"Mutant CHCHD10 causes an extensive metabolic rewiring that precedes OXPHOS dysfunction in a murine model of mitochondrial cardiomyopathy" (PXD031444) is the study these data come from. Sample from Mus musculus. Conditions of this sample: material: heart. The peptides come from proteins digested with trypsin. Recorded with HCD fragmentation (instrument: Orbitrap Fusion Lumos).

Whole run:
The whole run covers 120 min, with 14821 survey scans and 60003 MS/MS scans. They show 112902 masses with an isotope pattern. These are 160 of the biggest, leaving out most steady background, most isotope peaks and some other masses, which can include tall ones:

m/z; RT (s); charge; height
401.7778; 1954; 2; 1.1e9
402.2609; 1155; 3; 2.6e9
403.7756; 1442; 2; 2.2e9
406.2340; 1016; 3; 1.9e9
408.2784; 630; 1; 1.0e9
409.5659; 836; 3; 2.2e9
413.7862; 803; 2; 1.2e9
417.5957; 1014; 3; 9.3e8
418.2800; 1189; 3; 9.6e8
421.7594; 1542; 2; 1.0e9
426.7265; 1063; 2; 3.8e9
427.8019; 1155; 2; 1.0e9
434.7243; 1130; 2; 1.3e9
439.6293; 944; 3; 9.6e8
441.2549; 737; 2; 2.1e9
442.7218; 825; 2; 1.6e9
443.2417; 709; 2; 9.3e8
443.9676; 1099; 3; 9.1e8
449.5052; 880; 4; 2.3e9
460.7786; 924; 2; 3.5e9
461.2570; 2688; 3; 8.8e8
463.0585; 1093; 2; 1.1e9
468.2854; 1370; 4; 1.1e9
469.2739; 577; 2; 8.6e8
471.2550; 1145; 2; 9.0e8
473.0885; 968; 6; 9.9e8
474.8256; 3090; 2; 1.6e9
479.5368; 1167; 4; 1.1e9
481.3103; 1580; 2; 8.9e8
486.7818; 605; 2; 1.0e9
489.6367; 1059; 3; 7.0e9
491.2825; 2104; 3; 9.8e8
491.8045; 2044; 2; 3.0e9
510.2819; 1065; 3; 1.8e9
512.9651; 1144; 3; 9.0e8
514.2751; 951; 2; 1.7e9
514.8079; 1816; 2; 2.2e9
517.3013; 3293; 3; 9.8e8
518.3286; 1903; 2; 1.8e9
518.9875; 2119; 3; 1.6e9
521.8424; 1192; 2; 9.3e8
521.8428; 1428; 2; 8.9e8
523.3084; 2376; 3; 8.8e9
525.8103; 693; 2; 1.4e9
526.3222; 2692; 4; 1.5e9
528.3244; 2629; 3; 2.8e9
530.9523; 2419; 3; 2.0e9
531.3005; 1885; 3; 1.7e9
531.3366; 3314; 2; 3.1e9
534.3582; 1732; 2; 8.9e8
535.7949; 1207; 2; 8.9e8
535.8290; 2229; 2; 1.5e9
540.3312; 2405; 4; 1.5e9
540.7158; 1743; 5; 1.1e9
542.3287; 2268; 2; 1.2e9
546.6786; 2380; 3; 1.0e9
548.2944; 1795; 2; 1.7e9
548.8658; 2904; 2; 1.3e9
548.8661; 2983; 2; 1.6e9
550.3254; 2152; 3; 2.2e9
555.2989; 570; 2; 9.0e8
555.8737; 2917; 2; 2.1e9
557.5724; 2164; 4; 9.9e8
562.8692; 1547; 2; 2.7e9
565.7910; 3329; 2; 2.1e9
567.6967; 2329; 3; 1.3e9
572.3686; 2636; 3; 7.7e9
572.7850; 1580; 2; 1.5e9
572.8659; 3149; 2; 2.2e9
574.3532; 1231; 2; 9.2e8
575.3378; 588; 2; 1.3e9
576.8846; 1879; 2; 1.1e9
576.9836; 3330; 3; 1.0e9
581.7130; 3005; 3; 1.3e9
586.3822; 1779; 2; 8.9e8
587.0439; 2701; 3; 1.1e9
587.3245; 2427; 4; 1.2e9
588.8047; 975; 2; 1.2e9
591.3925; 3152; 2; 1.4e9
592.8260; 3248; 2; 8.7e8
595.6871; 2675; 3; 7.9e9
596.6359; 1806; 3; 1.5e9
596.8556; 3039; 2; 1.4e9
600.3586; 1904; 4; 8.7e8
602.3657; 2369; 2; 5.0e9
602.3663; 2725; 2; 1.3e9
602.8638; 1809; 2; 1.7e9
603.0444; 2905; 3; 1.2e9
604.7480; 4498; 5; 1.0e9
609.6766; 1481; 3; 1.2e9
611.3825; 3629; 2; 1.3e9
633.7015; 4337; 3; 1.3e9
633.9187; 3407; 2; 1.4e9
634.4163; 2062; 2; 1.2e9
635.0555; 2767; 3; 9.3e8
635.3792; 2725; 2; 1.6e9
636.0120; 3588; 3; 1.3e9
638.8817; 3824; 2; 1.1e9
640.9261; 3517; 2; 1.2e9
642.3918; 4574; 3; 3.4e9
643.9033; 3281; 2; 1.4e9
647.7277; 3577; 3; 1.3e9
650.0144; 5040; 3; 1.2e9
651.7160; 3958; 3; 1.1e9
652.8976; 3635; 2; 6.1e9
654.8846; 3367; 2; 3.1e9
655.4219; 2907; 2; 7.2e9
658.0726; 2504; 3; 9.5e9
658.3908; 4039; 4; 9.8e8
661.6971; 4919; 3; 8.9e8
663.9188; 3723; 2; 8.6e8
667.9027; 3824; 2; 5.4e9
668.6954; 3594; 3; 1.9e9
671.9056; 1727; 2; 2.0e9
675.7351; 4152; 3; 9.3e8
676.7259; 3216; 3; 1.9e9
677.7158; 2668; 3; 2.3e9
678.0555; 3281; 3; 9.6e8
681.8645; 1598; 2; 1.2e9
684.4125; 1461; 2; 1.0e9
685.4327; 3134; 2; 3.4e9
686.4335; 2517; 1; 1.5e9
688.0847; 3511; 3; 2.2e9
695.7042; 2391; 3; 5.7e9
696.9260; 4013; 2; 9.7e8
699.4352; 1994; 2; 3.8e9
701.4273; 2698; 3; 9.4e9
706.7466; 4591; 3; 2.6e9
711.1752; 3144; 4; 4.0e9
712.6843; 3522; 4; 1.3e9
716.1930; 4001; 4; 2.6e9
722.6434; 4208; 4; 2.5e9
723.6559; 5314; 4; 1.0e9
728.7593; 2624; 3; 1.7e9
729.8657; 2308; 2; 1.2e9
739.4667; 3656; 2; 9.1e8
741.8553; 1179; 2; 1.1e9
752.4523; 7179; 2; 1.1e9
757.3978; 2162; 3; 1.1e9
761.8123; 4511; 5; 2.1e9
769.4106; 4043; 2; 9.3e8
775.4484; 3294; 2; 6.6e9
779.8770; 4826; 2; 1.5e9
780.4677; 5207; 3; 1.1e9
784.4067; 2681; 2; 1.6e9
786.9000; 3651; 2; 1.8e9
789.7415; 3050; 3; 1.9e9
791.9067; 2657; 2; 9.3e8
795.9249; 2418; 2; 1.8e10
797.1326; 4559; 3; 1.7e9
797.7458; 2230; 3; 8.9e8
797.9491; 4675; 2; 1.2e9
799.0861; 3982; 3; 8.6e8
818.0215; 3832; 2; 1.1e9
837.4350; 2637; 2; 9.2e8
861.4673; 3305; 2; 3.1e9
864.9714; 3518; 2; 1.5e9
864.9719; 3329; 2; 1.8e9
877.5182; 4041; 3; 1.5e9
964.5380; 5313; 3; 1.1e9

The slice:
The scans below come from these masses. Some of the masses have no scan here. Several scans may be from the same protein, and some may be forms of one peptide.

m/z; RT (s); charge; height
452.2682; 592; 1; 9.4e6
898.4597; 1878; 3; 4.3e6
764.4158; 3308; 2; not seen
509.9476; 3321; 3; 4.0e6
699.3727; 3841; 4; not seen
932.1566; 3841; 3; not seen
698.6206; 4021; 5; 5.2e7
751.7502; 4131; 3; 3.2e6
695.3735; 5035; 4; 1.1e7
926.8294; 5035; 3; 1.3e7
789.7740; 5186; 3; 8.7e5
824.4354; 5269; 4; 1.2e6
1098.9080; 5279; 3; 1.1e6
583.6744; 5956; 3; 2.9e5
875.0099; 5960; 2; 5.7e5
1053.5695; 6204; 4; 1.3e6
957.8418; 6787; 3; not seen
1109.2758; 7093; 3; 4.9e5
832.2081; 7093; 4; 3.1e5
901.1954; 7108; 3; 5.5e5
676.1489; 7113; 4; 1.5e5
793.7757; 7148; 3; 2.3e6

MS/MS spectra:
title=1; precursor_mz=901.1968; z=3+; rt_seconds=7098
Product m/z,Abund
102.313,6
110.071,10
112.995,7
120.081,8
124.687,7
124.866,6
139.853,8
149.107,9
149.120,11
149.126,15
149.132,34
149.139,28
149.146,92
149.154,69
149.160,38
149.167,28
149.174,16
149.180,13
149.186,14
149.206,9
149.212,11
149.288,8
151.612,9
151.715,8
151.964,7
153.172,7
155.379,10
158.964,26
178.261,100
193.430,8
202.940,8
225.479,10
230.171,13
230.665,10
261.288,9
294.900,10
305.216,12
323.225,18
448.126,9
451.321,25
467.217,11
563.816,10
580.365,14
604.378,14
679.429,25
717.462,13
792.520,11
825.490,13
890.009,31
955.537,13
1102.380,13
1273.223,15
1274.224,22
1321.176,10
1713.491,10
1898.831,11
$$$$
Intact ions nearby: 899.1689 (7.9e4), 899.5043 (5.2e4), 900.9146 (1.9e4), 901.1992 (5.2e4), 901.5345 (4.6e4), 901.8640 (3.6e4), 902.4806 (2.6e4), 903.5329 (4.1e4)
Top hit: [TMTpro]-WLIK[TMTpro]EELEEMLVEK[TMTpro] (firm)
Source protein: Small ribosomal subunit protein uS9m (Mrps9, Q9D7N3)
Peak annotations: 890.009 (b(9)(2+)) | 679.429 (y(3)) | 451.321 (y(1)) | 604.378 (b(2)) | 580.365 (y(2)) | 717.462 (b(3)) | 825.490 (b(8)(2+)) | 955.537 (b(10)(2+)) | 305.216 (intact tag) | 792.520 (y(4))

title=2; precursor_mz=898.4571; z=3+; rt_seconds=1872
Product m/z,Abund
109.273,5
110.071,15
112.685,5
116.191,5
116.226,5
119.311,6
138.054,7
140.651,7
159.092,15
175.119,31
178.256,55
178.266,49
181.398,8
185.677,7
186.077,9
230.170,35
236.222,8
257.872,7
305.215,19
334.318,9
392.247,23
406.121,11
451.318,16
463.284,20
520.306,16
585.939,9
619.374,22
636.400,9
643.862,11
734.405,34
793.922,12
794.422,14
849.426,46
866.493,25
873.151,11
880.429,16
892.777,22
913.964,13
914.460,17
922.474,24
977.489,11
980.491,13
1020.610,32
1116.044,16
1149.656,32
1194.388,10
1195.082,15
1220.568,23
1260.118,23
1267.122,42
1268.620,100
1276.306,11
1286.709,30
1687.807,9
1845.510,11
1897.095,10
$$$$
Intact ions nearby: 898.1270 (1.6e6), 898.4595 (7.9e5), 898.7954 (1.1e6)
Top hit: [TMTpro]-SAGVDDQENWHEGK[TMTpro]ENIR selected as M+1 (good)
Source protein: Cytosol aminopeptidase (Lap3, Q9CPY7)
Peak annotations: 849.426 (b(6)) | 734.405 (b(5)) | 1149.656 (y(7)) | 1020.610 (y(6)) | 175.119 (y(1)) | 1286.709 (y(8)) | 922.474 (y(12)(2+)) | 392.247 (b(1)) | 1220.568 (b(9)) | 619.374 (b(4)) | 463.284 (b(2)) | 305.215 (intact tag) | 914.460 (y(12)-NH3(2+) 13C) | 520.306 (b(3)) | 110.071 (Imm-H) | 159.092 (Imm-W) | 794.422 (y(10)(2+) 13C) | 913.964 (y(12)-NH3(2+)) | 793.922 (y(10)(2+)) | 977.489 (b(7)) | 643.862 (y(8)(2+))

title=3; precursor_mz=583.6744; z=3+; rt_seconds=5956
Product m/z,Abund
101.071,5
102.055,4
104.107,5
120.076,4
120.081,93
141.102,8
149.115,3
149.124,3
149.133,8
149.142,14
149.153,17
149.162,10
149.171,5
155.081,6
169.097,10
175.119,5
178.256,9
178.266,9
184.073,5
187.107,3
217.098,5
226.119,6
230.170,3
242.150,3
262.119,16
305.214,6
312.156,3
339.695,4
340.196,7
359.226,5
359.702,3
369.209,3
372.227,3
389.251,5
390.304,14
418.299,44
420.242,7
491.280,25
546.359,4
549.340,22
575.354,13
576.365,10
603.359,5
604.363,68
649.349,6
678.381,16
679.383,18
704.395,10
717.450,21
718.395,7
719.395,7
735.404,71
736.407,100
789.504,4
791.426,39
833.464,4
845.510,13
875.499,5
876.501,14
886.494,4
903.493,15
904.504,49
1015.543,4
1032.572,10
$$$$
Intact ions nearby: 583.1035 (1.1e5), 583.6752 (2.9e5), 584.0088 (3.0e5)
Top hit: [TMTpro]-DALIQLSESVLTR (firm)
Source protein: All trans-polyprenyl-diphosphate synthase PDSS1 (Pdss1, Q33DR2)
Peak annotations: 604.363 (b(3)) | 904.504 (y(8)) | 791.426 (y(7)) | 491.280 (b(2)) | 717.450 (b(4)) | 575.354 (y(5)) | 845.510 (b(5)) | 1032.572 (y(9)) | 576.365 (a(3)) | 704.395 (y(6)) | 420.242 (b(1)) | 305.214 (intact tag) | 101.071 (Imm-Q) | 389.251 (y(3)) | 175.119 (y(1)) | 886.494 (y(8)-H2O) | 102.055 (Imm-E) | 1015.543 (y(9)-NH3) | 372.227 (y(3)-NH3)

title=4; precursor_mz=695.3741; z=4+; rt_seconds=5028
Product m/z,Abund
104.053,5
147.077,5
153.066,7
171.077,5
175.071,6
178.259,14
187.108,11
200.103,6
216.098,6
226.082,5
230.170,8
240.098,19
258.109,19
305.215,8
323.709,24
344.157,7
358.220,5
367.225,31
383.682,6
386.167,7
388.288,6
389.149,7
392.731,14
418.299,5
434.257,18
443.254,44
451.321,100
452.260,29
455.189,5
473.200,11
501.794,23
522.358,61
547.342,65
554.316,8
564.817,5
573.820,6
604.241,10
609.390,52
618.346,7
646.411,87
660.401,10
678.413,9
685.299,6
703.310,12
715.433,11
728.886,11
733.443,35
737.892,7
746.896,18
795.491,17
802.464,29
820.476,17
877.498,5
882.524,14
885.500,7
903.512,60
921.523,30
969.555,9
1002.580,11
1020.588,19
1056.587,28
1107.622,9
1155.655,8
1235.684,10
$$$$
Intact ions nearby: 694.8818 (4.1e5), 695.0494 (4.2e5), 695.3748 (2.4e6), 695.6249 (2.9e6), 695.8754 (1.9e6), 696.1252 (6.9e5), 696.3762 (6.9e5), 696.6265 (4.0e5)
Top hit: [TMTpro]-ELVSSTVSGAQEMVSSSVSSAK[TMTpro] (firm)
Source protein: Perilipin-3 (Plin3, Q9DBG5)
Peak annotations: 451.321 (y(1)) | 646.411 (b(3)) | 547.342 (b(2)) | 522.358 (y(2)) | 903.512 (b(6)-H2O) | 609.390 (y(3)) | 733.443 (b(4)) | 921.523 (b(6)) | 802.464 (b(5)-H2O) | 1056.587 (y(8)) | 1020.588 (b(7)) | 240.098 (internal QE-H2O) | 258.109 (internal QE) | 434.257 (b(1)) | 795.491 (y(5)) | 820.476 (b(5)) | 882.524 (y(6)) | 715.433 (b(4)-H2O) | 187.108 (internal VS) | 1002.580 (b(7)-H2O) | 1235.684 (b(10)) | 1107.622 (b(8)) | 969.555 (y(7)) | 678.413 (y(4)-H2O) | 305.215 (intact tag) | 1155.655 (y(9)) | 344.157 (internal SGAQ) | 389.149 (internal QEM) | 386.167 (internal GAQE) | 216.098 (internal SGA) | 200.103 (internal AQ) | 175.071 (internal SS) | 147.077 (internal SS-CO) | 104.053 (Imm-M)

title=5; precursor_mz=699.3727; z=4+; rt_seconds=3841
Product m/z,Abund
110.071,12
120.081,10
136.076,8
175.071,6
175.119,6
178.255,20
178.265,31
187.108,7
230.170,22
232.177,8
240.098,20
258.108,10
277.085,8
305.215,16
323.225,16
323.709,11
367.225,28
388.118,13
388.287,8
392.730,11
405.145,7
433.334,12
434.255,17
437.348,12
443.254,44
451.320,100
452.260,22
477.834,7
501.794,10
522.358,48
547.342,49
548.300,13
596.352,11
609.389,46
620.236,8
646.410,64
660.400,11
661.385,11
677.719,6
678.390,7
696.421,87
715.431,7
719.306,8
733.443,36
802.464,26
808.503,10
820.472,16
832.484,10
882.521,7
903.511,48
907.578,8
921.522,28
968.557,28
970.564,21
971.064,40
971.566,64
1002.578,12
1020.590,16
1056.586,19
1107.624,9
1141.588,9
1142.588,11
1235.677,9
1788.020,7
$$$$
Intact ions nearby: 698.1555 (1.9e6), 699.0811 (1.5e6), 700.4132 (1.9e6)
Relative to scan 4, this peptide measures about 15.99 Da heavier. Recurring here: that scan's b(7), b(8), b(10), y(1), y(2), y(3), y(6) and y(8).
Top hit: [TMTpro]-ELVSSTVSGAQEM[Oxidation]VSSSVSSAK[TMTpro] (firm)
Source protein: Perilipin-3 (Plin3, Q9DBG5)
Peak annotations: 451.320 (y(1)) | 696.421 (y(4)) | 646.410 (b(3)) | 547.342 (b(2)) | 522.358 (y(2)) | 903.511 (b(6)-H2O) | 609.389 (y(3)) | 733.443 (b(4)) | 921.522 (b(6)) | 802.464 (b(5)-H2O) | 240.098 (internal QE-H2O) | 1056.586 (y(8)) | 434.255 (b(1)) | 820.472 (b(5)) | 1020.590 (b(7)) | 305.215 (intact tag) | 1002.578 (b(7)-H2O) | 258.108 (internal QE) | 1235.677 (b(10)) | 1107.624 (b(8)) | 277.085 (internal EM[Oxidation]) | 187.108 (internal VS) | 405.145 (internal QEM[Oxidation]) | 882.521 (y(6)) | 715.431 (b(4)-H2O) | 175.071 (internal SS)

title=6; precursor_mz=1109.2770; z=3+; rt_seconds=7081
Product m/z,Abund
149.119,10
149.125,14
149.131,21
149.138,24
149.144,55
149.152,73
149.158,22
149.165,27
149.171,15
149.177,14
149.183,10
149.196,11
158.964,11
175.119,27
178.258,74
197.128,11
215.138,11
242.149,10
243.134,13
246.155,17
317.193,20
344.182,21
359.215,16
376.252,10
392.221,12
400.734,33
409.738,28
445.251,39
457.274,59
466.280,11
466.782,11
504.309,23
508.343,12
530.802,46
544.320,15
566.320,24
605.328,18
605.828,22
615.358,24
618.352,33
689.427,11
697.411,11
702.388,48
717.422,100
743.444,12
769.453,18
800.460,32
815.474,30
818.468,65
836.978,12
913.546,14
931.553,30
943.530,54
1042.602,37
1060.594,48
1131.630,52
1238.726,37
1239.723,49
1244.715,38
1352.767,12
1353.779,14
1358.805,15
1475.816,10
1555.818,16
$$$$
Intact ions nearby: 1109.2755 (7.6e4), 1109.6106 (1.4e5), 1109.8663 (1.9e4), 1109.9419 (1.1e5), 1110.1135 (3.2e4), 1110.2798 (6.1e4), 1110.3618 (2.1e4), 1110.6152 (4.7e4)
Top hit: [TMTpro]-AQNVTLEAILQNATSDNPVVQLSAVQAAR (firm)
Source protein: Importin subunit alpha-4 (Kpna3, O35344)
Peak annotations: 717.422 (b(4)) | 818.468 (b(5)) | 943.530 (y(9)) | 1131.630 (b(8)) | 1239.723 (y(12) 13C) | 1060.594 (b(7)) | 702.388 (y(7)) | 445.251 (y(4)) | 1244.715 (b(9)) | 1042.602 (y(10)) | 1238.726 (y(12)) | 618.352 (b(3)) | 800.460 (b(5)-H2O) | 815.474 (y(8)) | 931.553 (b(6)) | 175.119 (y(1)) | 615.358 (y(6)) | 504.309 (b(2)) | 344.182 (internal TLE) | 317.193 (y(3)) | 246.155 (y(2)) | 544.320 (y(5)) | 1353.779 (y(13) 13C) | 913.546 (b(6)-H2O) | 243.134 (internal LE) | 1352.767 (y(13)) | 689.427 (a(4)) | 215.138 (internal TL) | 197.128 (internal PV) | 376.252 (b(1)) | 242.149 (internal LQ)

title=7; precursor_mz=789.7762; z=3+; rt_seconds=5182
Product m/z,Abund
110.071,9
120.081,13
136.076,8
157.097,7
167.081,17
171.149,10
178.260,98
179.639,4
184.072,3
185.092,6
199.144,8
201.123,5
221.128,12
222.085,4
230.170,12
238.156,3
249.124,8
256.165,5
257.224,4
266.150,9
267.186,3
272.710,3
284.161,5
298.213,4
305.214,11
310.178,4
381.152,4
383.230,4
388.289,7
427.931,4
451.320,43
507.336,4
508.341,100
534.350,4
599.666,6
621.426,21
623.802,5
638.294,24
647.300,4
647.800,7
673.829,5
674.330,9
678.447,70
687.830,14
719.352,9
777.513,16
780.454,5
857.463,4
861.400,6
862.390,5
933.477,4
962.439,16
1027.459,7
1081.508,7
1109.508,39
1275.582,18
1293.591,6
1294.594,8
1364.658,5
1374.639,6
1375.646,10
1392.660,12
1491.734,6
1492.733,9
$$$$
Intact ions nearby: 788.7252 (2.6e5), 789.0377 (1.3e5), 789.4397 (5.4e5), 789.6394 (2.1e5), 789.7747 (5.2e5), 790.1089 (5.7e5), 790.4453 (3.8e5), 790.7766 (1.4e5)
Top hit: TFYGLHQDFPSVVVVGLGK[TMTpro] (firm)
Source protein: Cytosol aminopeptidase (Lap3, Q9CPY7)
Peak annotations: 508.341 (y(2)) | 678.447 (y(4)) | 451.320 (y(1)) | 1109.508 (b(9)) | 638.294 (b(11)-H2O(2+)) | 621.426 (y(3)) | 1275.582 (b(11)-H2O) | 167.081 (internal PS-H2O) | 962.439 (b(8)) | 777.513 (y(5)) | 687.830 (b(12)-H2O(2+)) | 120.081 (Imm-F) | 221.128 (a(2)) | 1392.660 (b(12)) | 305.214 (intact tag) | 1375.646 (b(12)-H2O 13C) | 171.149 (internal VV-CO) | 1492.733 (b(13) 13C) | 719.352 (b(6)) | 266.150 (internal PSV-H2O) | 110.071 (Imm-H) | 249.124 (b(2)) | 136.076 (Imm-Y) | 1294.594 (b(11) 13C) | 199.144 (internal VV) | 1081.508 (a(9)) | 157.097 (internal VG) | 1374.639 (b(12)-H2O) | 1293.591 (b(11)) | 185.092 (internal PS) | 1491.734 (b(13)) | 256.165 (internal VVG) | 284.161 (internal PSV) | 1364.658 (a(12)) | 383.230 (internal PSVV) | 647.300 (b(11)(2+)) | 381.152 (internal HQD) | 298.213 (internal VVV)

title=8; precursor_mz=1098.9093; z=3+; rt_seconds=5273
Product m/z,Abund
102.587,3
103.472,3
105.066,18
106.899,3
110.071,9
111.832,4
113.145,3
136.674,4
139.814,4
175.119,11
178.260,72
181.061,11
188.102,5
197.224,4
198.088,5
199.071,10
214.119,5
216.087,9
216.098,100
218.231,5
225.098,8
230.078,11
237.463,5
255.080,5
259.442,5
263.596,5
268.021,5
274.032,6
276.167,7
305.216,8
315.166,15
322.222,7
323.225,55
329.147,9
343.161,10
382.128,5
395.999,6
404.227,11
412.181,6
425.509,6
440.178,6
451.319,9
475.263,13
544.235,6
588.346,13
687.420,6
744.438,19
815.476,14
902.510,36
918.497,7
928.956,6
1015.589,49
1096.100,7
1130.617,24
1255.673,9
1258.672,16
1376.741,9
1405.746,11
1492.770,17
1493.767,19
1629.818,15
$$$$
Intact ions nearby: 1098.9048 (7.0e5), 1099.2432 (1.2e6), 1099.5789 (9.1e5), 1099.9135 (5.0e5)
Top hit: [TMTpro]-SQVNDLQATFSGIHSFQDLSAGVLAQTR (firm)
Source protein: Perilipin-3 (Plin3, Q9DBG5)
Peak annotations: 216.098 (internal SAG) | 1015.589 (y(10)) | 902.510 (y(9)) | 1130.617 (y(11)) | 1493.767 (y(14) 13C) | 744.438 (y(7)) | 1492.770 (y(14)) | 1258.672 (y(12)) | 315.166 (internal SAGV) | 1629.818 (y(15)) | 815.476 (y(8)) | 475.263 (y(4)) | 588.346 (y(5)) | 404.227 (y(3)) | 1405.746 (y(13)) | 175.119 (y(1)) | 343.161 (internal NDL) | 110.071 (Imm-H) | 329.147 (internal VND) | 305.216 (intact tag) | 276.167 (y(2)) | 687.420 (y(6)) | 198.088 (internal SAG-H2O)

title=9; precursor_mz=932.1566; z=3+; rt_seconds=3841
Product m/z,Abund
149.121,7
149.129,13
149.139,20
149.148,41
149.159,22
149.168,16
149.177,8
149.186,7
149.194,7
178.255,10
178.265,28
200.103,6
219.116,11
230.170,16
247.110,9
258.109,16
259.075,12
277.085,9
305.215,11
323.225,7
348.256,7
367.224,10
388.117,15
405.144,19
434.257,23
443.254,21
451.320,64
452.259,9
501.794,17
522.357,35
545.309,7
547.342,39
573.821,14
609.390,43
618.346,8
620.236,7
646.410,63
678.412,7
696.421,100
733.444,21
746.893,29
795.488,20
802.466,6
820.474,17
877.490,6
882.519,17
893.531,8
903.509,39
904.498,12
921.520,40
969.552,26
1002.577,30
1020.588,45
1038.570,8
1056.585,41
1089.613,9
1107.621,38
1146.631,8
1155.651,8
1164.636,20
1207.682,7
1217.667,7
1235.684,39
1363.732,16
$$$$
Same neutral mass as scan 5, at another charge and at about the same time. Shared peaks include scan 5's b(8), b(10), y(1), y(2), y(3), y(4), y(6) and y(8).
Top hit: [TMTpro]-ELVSSTVSGAQEM[Oxidation]VSSSVSSAK[TMTpro] (firm)
Source protein: Perilipin-3 (Plin3, Q9DBG5)
Peak annotations: 696.421 (y(4)) | 451.320 (y(1)) | 646.410 (b(3)) | 1020.588 (b(7)) | 609.390 (y(3)) | 1056.585 (y(8)) | 921.520 (b(6)) | 903.509 (b(6)-H2O) | 547.342 (b(2)) | 1235.684 (b(10)) | 1107.621 (b(8)) | 522.357 (y(2)) | 1002.577 (b(7)-H2O) | 969.552 (y(7)) | 434.257 (b(1)) | 733.444 (b(4)) | 795.488 (y(5)) | 1164.636 (b(9)) | 405.144 (internal QEM[Oxidation]) | 882.519 (y(6)) | 820.474 (b(5)) | 1363.732 (b(11)) | 258.109 (internal QE) | 259.075 (internal EM[Oxidation]-H2O) | 219.116 (internal M[Oxidation]V-CO) | 305.215 (intact tag) | 277.085 (internal EM[Oxidation]) | 247.110 (internal M[Oxidation]V) | 1089.613 (b(8)-H2O) | 1146.631 (b(9)-H2O) | 893.531 (a(6)) | 1038.570 (y(8)-H2O) | 1155.651 (y(9)) | 1207.682 (a(10)) | 678.412 (y(4)-H2O) | 1217.667 (b(10)-H2O) | 802.466 (b(5)-H2O) | 200.103 (internal AQ)

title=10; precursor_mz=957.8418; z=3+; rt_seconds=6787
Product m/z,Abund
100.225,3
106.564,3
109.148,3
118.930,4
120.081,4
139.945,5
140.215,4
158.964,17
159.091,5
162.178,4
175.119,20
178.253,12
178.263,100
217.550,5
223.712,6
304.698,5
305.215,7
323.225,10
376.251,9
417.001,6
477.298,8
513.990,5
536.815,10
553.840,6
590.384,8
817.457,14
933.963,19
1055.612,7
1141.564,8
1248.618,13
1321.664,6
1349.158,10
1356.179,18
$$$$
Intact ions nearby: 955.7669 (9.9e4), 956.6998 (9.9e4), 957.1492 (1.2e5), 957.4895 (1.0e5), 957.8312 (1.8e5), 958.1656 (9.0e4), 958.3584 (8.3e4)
Top hit: [TMTpro]-ATILWDNAFSEMDRVPFVVAER selected as M+1 (good)
Source protein: Signal transducer and transcription activator 6 (Stat6, P52633)
Peak annotations: 175.119 (y(1)) | 933.963 (y(16)(2+)) | 817.457 (y(7)) | 536.815 (y(9)(2+)) | 376.251 (b(1)) | 590.384 (b(3)) | 477.298 (b(2)) | 305.215 (intact tag) | 159.091 (Imm-W) | 120.081 (Imm-F)

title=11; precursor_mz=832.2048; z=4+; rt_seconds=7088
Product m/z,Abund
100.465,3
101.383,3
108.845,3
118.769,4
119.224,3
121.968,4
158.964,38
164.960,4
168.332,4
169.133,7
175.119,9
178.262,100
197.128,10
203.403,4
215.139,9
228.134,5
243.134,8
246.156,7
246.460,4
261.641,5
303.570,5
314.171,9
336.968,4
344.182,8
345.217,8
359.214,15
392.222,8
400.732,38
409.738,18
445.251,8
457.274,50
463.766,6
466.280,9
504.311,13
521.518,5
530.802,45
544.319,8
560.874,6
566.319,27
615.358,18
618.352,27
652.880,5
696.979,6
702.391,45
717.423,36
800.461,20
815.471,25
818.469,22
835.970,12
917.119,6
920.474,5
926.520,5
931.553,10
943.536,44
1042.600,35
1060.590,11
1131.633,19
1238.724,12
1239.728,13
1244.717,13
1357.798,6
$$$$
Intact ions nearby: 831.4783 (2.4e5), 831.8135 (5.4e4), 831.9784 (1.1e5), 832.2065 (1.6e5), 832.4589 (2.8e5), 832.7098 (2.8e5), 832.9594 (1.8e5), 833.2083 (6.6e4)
The same neutral mass as scan 6, in a different charge state and at about the same time. Recurring here: scan 6's y(4), y(5), y(6), y(7), y(8), y(9), y(10) and y(12).
Top hit: [TMTpro]-AQNVTLEAILQNATSDNPVVQLSAVQAAR (firm)
Source protein: Importin subunit alpha-4 (Kpna3, O35344)
Peak annotations: 702.391 (y(7)) | 943.536 (y(9)) | 717.423 (b(4)) | 1042.600 (y(10)) | 618.352 (b(3)) | 815.471 (y(8)) | 818.469 (b(5)) | 800.461 (b(5)-H2O) | 1131.633 (b(8)) | 615.358 (y(6)) | 1239.728 (y(12) 13C) | 504.311 (b(2)) | 1244.717 (b(9)) | 1238.724 (y(12)) | 1060.590 (b(7)) | 931.553 (b(6)) | 197.128 (internal PV) | 314.171 (internal LEA) | 175.119 (y(1)) | 215.139 (internal TL) | 445.251 (y(4)) | 544.319 (y(5)) | 344.182 (internal TLE) | 243.134 (internal LE) | 169.133 (internal PV-CO) | 246.156 (y(2)) | 1357.798 (b(10)) | 228.134 (internal VQ)

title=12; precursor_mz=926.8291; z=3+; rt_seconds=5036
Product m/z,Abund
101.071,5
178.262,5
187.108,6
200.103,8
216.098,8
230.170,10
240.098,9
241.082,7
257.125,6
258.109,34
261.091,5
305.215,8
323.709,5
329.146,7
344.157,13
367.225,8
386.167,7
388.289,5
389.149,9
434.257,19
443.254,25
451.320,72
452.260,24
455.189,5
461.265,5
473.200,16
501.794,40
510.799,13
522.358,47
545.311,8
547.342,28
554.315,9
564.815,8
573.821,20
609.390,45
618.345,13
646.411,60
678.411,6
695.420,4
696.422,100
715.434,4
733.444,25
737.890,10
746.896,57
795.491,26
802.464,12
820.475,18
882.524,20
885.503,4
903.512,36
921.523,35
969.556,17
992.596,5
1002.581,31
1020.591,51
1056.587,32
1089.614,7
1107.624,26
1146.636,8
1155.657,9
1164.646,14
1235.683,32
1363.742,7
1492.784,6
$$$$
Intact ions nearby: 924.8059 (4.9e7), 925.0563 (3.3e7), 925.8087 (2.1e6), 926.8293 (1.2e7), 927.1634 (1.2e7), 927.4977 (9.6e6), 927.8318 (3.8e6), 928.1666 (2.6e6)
Same neutral mass as scan 4, in a different charge state and at about the same time. Recurring here: scan 4's y(1), y(2), y(3), y(5), y(6), y(7), y(8) and y(9).
Top hit: [TMTpro]-ELVSSTVSGAQEMVSSSVSSAK[TMTpro] (firm)
Source protein: Perilipin-3 (Plin3, Q9DBG5)
Peak annotations: 696.422 (y(4)) | 451.320 (y(1)) | 646.411 (b(3)) | 1020.591 (b(7)) | 522.358 (y(2)) | 609.390 (y(3)) | 903.512 (b(6)-H2O) | 921.523 (b(6)) | 258.109 (internal QE) | 1056.587 (y(8)) | 1235.683 (b(10)) | 1002.581 (b(7)-H2O) | 547.342 (b(2)) | 1107.624 (b(8)) | 795.491 (y(5)) | 733.444 (b(4)) | 882.524 (y(6)) | 434.257 (b(1)) | 820.475 (b(5)) | 969.556 (y(7)) | 1164.646 (b(9)) | 344.157 (internal SGAQ) | 802.464 (b(5)-H2O) | 389.149 (internal QEM) | 1155.657 (y(9)) | 240.098 (internal QE-H2O) | 1146.636 (b(9)-H2O) | 200.103 (internal AQ) | 305.215 (intact tag) | 216.098 (internal SGA) | 1363.742 (b(11)) | 386.167 (internal GAQE) | 1089.614 (b(8)-H2O) | 329.146 (internal AQE) | 187.108 (internal VS) | 257.125 (internal GAQ) | 1492.784 (b(12)) | 678.411 (y(4)-H2O) | 101.071 (Imm-Q) | 261.091 (internal EM) | 992.596 (a(7)) | 715.434 (b(4)-H2O)

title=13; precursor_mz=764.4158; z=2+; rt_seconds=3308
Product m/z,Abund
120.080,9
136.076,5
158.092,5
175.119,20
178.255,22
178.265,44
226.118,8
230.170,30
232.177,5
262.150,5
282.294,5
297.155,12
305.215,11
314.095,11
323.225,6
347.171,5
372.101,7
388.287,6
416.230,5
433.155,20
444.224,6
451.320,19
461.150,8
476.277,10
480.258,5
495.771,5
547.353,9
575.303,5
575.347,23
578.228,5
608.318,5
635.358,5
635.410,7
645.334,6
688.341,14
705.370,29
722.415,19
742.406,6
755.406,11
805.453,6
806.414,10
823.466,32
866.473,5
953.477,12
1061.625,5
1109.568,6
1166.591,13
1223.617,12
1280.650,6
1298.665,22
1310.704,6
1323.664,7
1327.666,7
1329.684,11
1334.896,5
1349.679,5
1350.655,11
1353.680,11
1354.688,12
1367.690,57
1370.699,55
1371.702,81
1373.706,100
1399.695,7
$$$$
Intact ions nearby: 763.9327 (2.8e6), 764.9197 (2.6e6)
Top hit: [TMTpro]-GGGVFTPGAAFSR (firm)
Source protein: Saccharopine dehydrogenase-like oxidoreductase (Sccpdh, Q8R127)
Peak annotations: 823.466 (b(6)) | 705.370 (y(7)) | 575.347 (b(4)) | 175.119 (y(1)) | 722.415 (b(5)) | 688.341 (y(7)-NH3) | 1166.591 (y(12)) | 297.155 (internal PGAA) | 953.477 (y(9)) | 755.406 (precursor-H2O(2+)) | 305.215 (intact tag) | 476.277 (b(3)) | 806.414 (y(8)) | 120.080 (Imm-F) | 547.353 (a(4)) | 226.118 (internal PGA) | 444.224 (internal PGAAF) | 1109.568 (y(11)) | 805.453 (b(6)-H2O) | 262.150 (y(2)) | 347.171 (internal GAAF) | 480.258 (y(4)) | 158.092 (y(1)-NH3) | 608.318 (y(6))

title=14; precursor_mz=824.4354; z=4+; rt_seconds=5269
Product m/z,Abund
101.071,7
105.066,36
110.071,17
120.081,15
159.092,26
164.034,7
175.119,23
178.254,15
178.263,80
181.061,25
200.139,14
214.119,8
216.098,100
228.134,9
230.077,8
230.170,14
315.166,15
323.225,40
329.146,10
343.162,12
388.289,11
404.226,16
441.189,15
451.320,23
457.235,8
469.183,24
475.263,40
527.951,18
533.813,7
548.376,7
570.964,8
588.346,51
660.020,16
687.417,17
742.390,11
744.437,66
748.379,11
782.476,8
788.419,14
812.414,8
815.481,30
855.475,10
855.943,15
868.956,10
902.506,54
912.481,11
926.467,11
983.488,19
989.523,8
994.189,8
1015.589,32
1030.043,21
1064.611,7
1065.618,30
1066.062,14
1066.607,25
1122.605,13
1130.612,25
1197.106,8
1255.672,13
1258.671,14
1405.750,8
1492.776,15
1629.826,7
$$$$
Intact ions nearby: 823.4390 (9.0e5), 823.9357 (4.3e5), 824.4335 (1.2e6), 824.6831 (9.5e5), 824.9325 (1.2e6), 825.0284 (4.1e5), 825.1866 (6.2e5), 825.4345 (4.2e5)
The same neutral mass as scan 8, in a different charge state and at about the same time. The peaks in common include scan 8's y(8), y(9), y(10), y(11), y(12), y(13), y(14) and y(15).
Top hit: [TMTpro]-SQVNDLQATFSGIHSFQDLSAGVLAQTR (firm)
Source protein: Perilipin-3 (Plin3, Q9DBG5)
Peak annotations: 216.098 (internal SAG) | 744.437 (y(7)) | 902.506 (y(9)) | 588.346 (y(5)) | 475.263 (y(4)) | 1015.589 (y(10)) | 815.481 (y(8)) | 1130.612 (y(11)) | 175.119 (y(1)) | 110.071 (Imm-H) | 687.417 (y(6)) | 404.226 (y(3)) | 120.081 (Imm-F) | 315.166 (internal SAGV) | 1492.776 (y(14)) | 1258.671 (y(12)) | 343.162 (internal NDL) | 329.146 (internal VND) | 228.134 (internal AGV) | 1405.750 (y(13)) | 1197.106 (b(19)(2+)) | 1629.826 (y(15)) | 101.071 (Imm-Q)

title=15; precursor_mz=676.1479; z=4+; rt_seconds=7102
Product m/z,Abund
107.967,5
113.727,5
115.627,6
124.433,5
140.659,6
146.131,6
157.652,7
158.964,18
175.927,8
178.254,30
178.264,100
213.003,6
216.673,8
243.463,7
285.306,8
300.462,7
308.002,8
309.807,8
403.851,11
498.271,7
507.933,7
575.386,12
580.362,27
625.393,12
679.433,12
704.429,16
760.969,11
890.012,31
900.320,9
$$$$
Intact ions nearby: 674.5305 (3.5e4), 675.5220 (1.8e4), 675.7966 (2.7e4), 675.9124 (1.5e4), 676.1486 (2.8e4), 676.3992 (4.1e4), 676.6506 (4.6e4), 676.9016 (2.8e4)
The same neutral mass as scan 1, at another charge and at about the same time. Recurring here: scan 1's b(9)(2+), y(2) and y(3).
Top hit: [TMTpro]-WLIK[TMTpro]EELEEMLVEK[TMTpro] (good)
Source protein: Small ribosomal subunit protein uS9m (Mrps9, Q9D7N3)
Peak annotations: 890.012 (b(9)(2+)) | 580.362 (y(2)) | 704.429 (b(6)(2+)) | 679.433 (y(3)) | 575.386 (b(4)(2+)) | 760.969 (b(7)(2+))

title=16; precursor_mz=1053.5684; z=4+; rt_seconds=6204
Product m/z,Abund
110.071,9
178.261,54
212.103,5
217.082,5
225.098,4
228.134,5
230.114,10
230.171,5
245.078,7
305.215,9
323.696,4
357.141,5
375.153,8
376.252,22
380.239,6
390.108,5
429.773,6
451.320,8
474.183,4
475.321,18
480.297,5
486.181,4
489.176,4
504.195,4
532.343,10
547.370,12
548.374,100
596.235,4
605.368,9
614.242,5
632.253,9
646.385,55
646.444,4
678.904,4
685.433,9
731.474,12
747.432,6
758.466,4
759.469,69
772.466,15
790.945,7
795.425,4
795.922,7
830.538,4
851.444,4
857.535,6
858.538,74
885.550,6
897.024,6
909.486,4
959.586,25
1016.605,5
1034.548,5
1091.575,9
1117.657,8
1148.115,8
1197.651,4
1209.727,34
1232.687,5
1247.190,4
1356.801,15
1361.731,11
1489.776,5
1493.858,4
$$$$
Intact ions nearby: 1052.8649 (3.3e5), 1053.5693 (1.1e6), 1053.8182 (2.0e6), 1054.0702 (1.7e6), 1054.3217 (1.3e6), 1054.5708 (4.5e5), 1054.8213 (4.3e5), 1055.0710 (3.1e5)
Top hit: [TMTpro]-AVGNIVTGTDEQTQVVLNC[Carbamidomethyl]DVLSHFPNLLSHPK[TMTpro] (firm)
Source protein: Importin subunit alpha-4 (Kpna3, O35344)
Peak annotations: 548.374 (y(2)) | 858.538 (b(6)) | 759.469 (b(5)) | 646.385 (b(4)) | 1209.727 (y(8)) | 959.586 (b(7)) | 376.252 (b(1)) | 475.321 (b(2)) | 1356.801 (y(9)) | 772.466 (y(4)) | 731.474 (a(5)) | 1361.731 (b(11)) | 230.114 (internal QT) | 532.343 (b(3)) | 305.215 (intact tag) | 685.433 (y(3)) | 605.368 (y(8)(2+)) | 110.071 (Imm-H) | 1091.575 (y(16)(2+)) | 1148.115 (y(17)(2+)) | 451.320 (y(1)) | 1117.657 (b(9)) | 375.153 (internal TGTD) | 790.945 (y(11)(2+)) | 245.078 (internal DE) | 897.024 (y(13)(2+)) | 885.550 (y(5)) | 747.432 (y(10)(2+)) | 390.108 (internal NC[Carbamidomethyl]D) | 217.082 (internal TD) | 1016.605 (b(8)) | 1232.687 (b(10)) | 228.134 (internal NI) | 1489.776 (b(12)) | 1034.548 (y(15)(2+)) | 212.103 (internal PN) | 1197.651 (y(18)(2+)) | 678.904 (y(9)(2+)) | 225.098 (internal SH) | 1247.190 (y(19)(2+)) | 474.183 (internal TDEQ) | 489.176 (internal NC[Carbamidomethyl]DV) | 1493.858 (y(10)) | 830.538 (a(6))

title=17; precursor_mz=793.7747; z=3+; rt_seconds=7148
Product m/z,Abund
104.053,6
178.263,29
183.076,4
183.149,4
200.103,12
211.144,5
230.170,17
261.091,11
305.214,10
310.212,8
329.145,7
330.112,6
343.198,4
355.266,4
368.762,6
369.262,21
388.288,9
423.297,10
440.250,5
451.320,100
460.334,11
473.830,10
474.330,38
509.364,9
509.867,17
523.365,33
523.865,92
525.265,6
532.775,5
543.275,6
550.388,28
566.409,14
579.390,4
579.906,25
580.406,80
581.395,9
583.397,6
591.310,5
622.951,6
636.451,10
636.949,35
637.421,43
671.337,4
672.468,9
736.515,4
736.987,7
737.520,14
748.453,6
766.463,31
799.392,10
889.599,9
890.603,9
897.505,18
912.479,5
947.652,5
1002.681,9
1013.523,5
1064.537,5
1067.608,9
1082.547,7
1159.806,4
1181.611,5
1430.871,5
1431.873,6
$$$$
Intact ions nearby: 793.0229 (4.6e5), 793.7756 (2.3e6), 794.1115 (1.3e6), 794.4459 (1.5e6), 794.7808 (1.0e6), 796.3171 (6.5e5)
Top hit: AQETLQQLTSVLGLMESVK[TMTpro] (firm)
Source protein: Perilipin-3 (Plin3, Q9DBG5)
Peak annotations: 451.320 (y(1)) | 637.421 (y(3)) | 766.463 (y(4)) | 550.388 (y(2)) | 897.505 (y(5)) | 200.103 (b(2)) | 305.214 (intact tag) | 799.392 (b(7)) | 1067.608 (y(7)) | 310.212 (y(3)-H2O(2+)) | 329.145 (b(3)) | 1082.547 (b(10)-H2O) | 104.053 (Imm-M) | 748.453 (y(4)-H2O) | 525.265 (b(5)-H2O) | 543.275 (b(5)) | 912.479 (b(8)) | 440.250 (y(5)-H2O(2+)) | 1181.611 (b(11)-H2O) | 1013.523 (b(9)) | 183.076 (b(2)-NH3) | 671.337 (b(6)) | 343.198 (internal TLQ)

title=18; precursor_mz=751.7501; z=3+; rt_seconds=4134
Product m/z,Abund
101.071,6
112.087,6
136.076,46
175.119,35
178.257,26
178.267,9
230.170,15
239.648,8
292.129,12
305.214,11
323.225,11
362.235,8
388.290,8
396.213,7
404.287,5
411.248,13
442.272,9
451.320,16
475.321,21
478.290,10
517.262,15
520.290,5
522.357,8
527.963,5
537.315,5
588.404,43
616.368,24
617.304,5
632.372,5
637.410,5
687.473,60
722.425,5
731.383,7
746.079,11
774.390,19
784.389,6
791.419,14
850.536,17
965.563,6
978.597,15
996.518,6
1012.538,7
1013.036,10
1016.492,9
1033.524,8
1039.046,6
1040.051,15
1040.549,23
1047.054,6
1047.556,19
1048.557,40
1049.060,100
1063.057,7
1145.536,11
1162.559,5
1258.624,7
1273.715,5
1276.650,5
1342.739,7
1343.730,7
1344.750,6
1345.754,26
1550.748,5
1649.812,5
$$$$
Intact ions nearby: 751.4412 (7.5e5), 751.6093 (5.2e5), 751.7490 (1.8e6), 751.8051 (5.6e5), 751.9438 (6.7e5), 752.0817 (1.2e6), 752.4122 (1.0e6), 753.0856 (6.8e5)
Top hit: [TMTpro]-GLIVYQLENQPSEFRR (firm)
Source protein: mRNA export factor (Rae1, Q8C570)
Peak annotations: 687.473 (b(4)) | 136.076 (Imm-Y) | 588.404 (b(3)) | 175.119 (y(1)) | 475.321 (b(2)) | 774.390 (y(6)-NH3) | 850.536 (b(5)) | 517.262 (y(8)(2+)) | 978.597 (b(6)) | 791.419 (y(6)) | 292.129 (internal YQ) | 1145.536 (y(9)-NH3) | 746.079 (precursor-NH3(3+)) | 305.214 (intact tag) | 478.290 (y(3)) | 1016.492 (y(8)-NH3) | 362.235 (b(1)) | 239.648 (y(3)(2+)) | 1033.524 (y(8)) | 396.213 (y(6)(2+)) | 1258.624 (y(10)-NH3) | 101.071 (Imm-Q) | 112.087 (Imm-R-NH3) | 1162.559 (y(9)) | 617.304 (internal PSEFR)

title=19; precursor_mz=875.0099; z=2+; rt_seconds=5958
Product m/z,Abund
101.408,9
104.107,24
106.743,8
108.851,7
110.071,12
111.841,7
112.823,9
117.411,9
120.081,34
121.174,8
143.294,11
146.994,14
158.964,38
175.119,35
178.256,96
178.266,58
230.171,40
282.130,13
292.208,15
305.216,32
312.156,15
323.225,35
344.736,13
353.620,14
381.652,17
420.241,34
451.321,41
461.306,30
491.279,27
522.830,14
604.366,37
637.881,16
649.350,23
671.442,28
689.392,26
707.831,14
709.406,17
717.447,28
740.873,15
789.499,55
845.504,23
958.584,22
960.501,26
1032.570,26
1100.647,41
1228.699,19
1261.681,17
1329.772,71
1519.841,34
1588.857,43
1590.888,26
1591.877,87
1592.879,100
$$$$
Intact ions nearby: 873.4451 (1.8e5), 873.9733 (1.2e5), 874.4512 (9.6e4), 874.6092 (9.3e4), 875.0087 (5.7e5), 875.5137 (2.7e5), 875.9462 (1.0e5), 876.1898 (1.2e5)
The same neutral mass as scan 3, at another charge and at about the same time. Shared peaks include that scan's b(1), b(2), b(3), b(4), b(5), y(1) and y(9).
Top hit: [TMTpro]-DALIQLSESVLTR (firm)
Source protein: All trans-polyprenyl-diphosphate synthase PDSS1 (Pdss1, Q33DR2)
Peak annotations: 1329.772 (y(12)) | 604.366 (b(3)) | 175.119 (y(1)) | 420.241 (b(1)) | 305.216 (intact tag) | 717.447 (b(4)) | 491.279 (b(2)) | 1032.570 (y(9)) | 845.504 (b(5)) | 958.584 (b(6))

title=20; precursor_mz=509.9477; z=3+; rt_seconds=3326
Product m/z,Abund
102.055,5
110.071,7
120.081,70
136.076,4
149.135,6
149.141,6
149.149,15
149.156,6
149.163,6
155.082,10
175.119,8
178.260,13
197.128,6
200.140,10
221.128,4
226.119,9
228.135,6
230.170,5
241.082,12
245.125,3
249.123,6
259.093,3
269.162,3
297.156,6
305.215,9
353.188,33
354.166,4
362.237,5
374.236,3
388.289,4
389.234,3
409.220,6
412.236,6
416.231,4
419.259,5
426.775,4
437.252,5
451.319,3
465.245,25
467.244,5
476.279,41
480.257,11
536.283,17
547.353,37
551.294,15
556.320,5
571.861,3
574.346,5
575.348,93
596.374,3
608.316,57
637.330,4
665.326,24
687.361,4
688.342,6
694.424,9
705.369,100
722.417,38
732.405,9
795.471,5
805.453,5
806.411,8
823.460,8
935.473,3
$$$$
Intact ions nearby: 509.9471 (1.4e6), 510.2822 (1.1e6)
Same neutral mass as scan 13, at another charge and at about the same time. Shared peaks include scan 13's b(4), b(5), b(6), y(1), y(4), y(6), y(7) and y(8).
Top hit: [TMTpro]-GGGVFTPGAAFSR (firm)
Source protein: Saccharopine dehydrogenase-like oxidoreductase (Sccpdh, Q8R127)
Peak annotations: 705.369 (y(7)) | 575.348 (b(4)) | 120.081 (Imm-F) | 608.316 (y(6)) | 476.279 (b(3)) | 722.417 (b(5)) | 547.353 (a(4)) | 353.188 (y(7)(2+)) | 551.294 (y(5)) | 480.257 (y(4)) | 155.082 (internal PG) | 305.215 (intact tag) | 226.119 (internal PGA) | 694.424 (a(5)) | 175.119 (y(1)) | 806.411 (y(8)) | 823.460 (b(6)) | 409.220 (y(3)) | 297.156 (internal PGAA) | 688.342 (y(7)-NH3) | 249.123 (internal FT) | 419.259 (b(2)) | 795.471 (a(6)) | 362.237 (b(1)) | 805.453 (b(6)-H2O) | 221.128 (internal FT-CO) | 687.361 (y(7)-H2O) | 245.125 (y(2)-NH3) | 935.473 (y(9)-H2O)

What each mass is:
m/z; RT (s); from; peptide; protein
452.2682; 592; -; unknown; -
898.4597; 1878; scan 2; [TMTpro]-SAGVDDQENWHEGK[TMTpro]ENIR selected as M+1; Lap3
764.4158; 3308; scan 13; [TMTpro]-GGGVFTPGAAFSR; Sccpdh
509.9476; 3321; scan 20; [TMTpro]-GGGVFTPGAAFSR; Sccpdh
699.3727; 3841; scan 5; [TMTpro]-ELVSSTVSGAQEM[Oxidation]VSSSVSSAK[TMTpro]; Plin3
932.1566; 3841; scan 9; [TMTpro]-ELVSSTVSGAQEM[Oxidation]VSSSVSSAK[TMTpro]; Plin3
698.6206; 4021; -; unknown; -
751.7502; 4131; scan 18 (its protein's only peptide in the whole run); [TMTpro]-GLIVYQLENQPSEFRR; Rae1 (rests on one peptide)
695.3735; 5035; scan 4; [TMTpro]-ELVSSTVSGAQEMVSSSVSSAK[TMTpro]; Plin3
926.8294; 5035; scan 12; [TMTpro]-ELVSSTVSGAQEMVSSSVSSAK[TMTpro]; Plin3
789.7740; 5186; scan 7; TFYGLHQDFPSVVVVGLGK[TMTpro]; Lap3
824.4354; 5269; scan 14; [TMTpro]-SQVNDLQATFSGIHSFQDLSAGVLAQTR; Plin3
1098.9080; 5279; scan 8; [TMTpro]-SQVNDLQATFSGIHSFQDLSAGVLAQTR; Plin3
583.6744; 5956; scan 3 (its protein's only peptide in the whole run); [TMTpro]-DALIQLSESVLTR; Pdss1 (rests on one peptide)
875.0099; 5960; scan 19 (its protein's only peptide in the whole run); [TMTpro]-DALIQLSESVLTR; Pdss1 (rests on one peptide)
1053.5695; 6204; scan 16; [TMTpro]-AVGNIVTGTDEQTQVVLNC[Carbamidomethyl]DVLSHFPNLLSHPK[TMTpro]; Kpna3
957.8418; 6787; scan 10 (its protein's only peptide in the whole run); [TMTpro]-ATILWDNAFSEMDRVPFVVAER selected as M+1; Stat6 (rests on one peptide)
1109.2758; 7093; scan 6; [TMTpro]-AQNVTLEAILQNATSDNPVVQLSAVQAAR; Kpna3
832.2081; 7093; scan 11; [TMTpro]-AQNVTLEAILQNATSDNPVVQLSAVQAAR; Kpna3
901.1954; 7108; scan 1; [TMTpro]-WLIK[TMTpro]EELEEMLVEK[TMTpro]; Mrps9
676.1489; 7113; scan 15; [TMTpro]-WLIK[TMTpro]EELEEMLVEK[TMTpro]; Mrps9
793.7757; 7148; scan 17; AQETLQQLTSVLGLMESVK[TMTpro]; Plin3

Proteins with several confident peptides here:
- Scans 2 and 7: 2 peptides of Cytosol aminopeptidase (Lap3, Q9CPY7). These scans cover residues 85-103 and 105-122 of its 519 residues.
- Scans 4, 5, 8, 9, 12, 14 and 17: 3 peptides of Perilipin-3 (Plin3, Q9DBG5). These scans cover residues 123-144, 269-287 and 368-395 of its 437 residues.
- Scans 6, 11 and 16: 2 peptides of Importin subunit alpha-4 (Kpna3, O35344). These scans cover residues 68-96 and 307-339 of its 521 residues.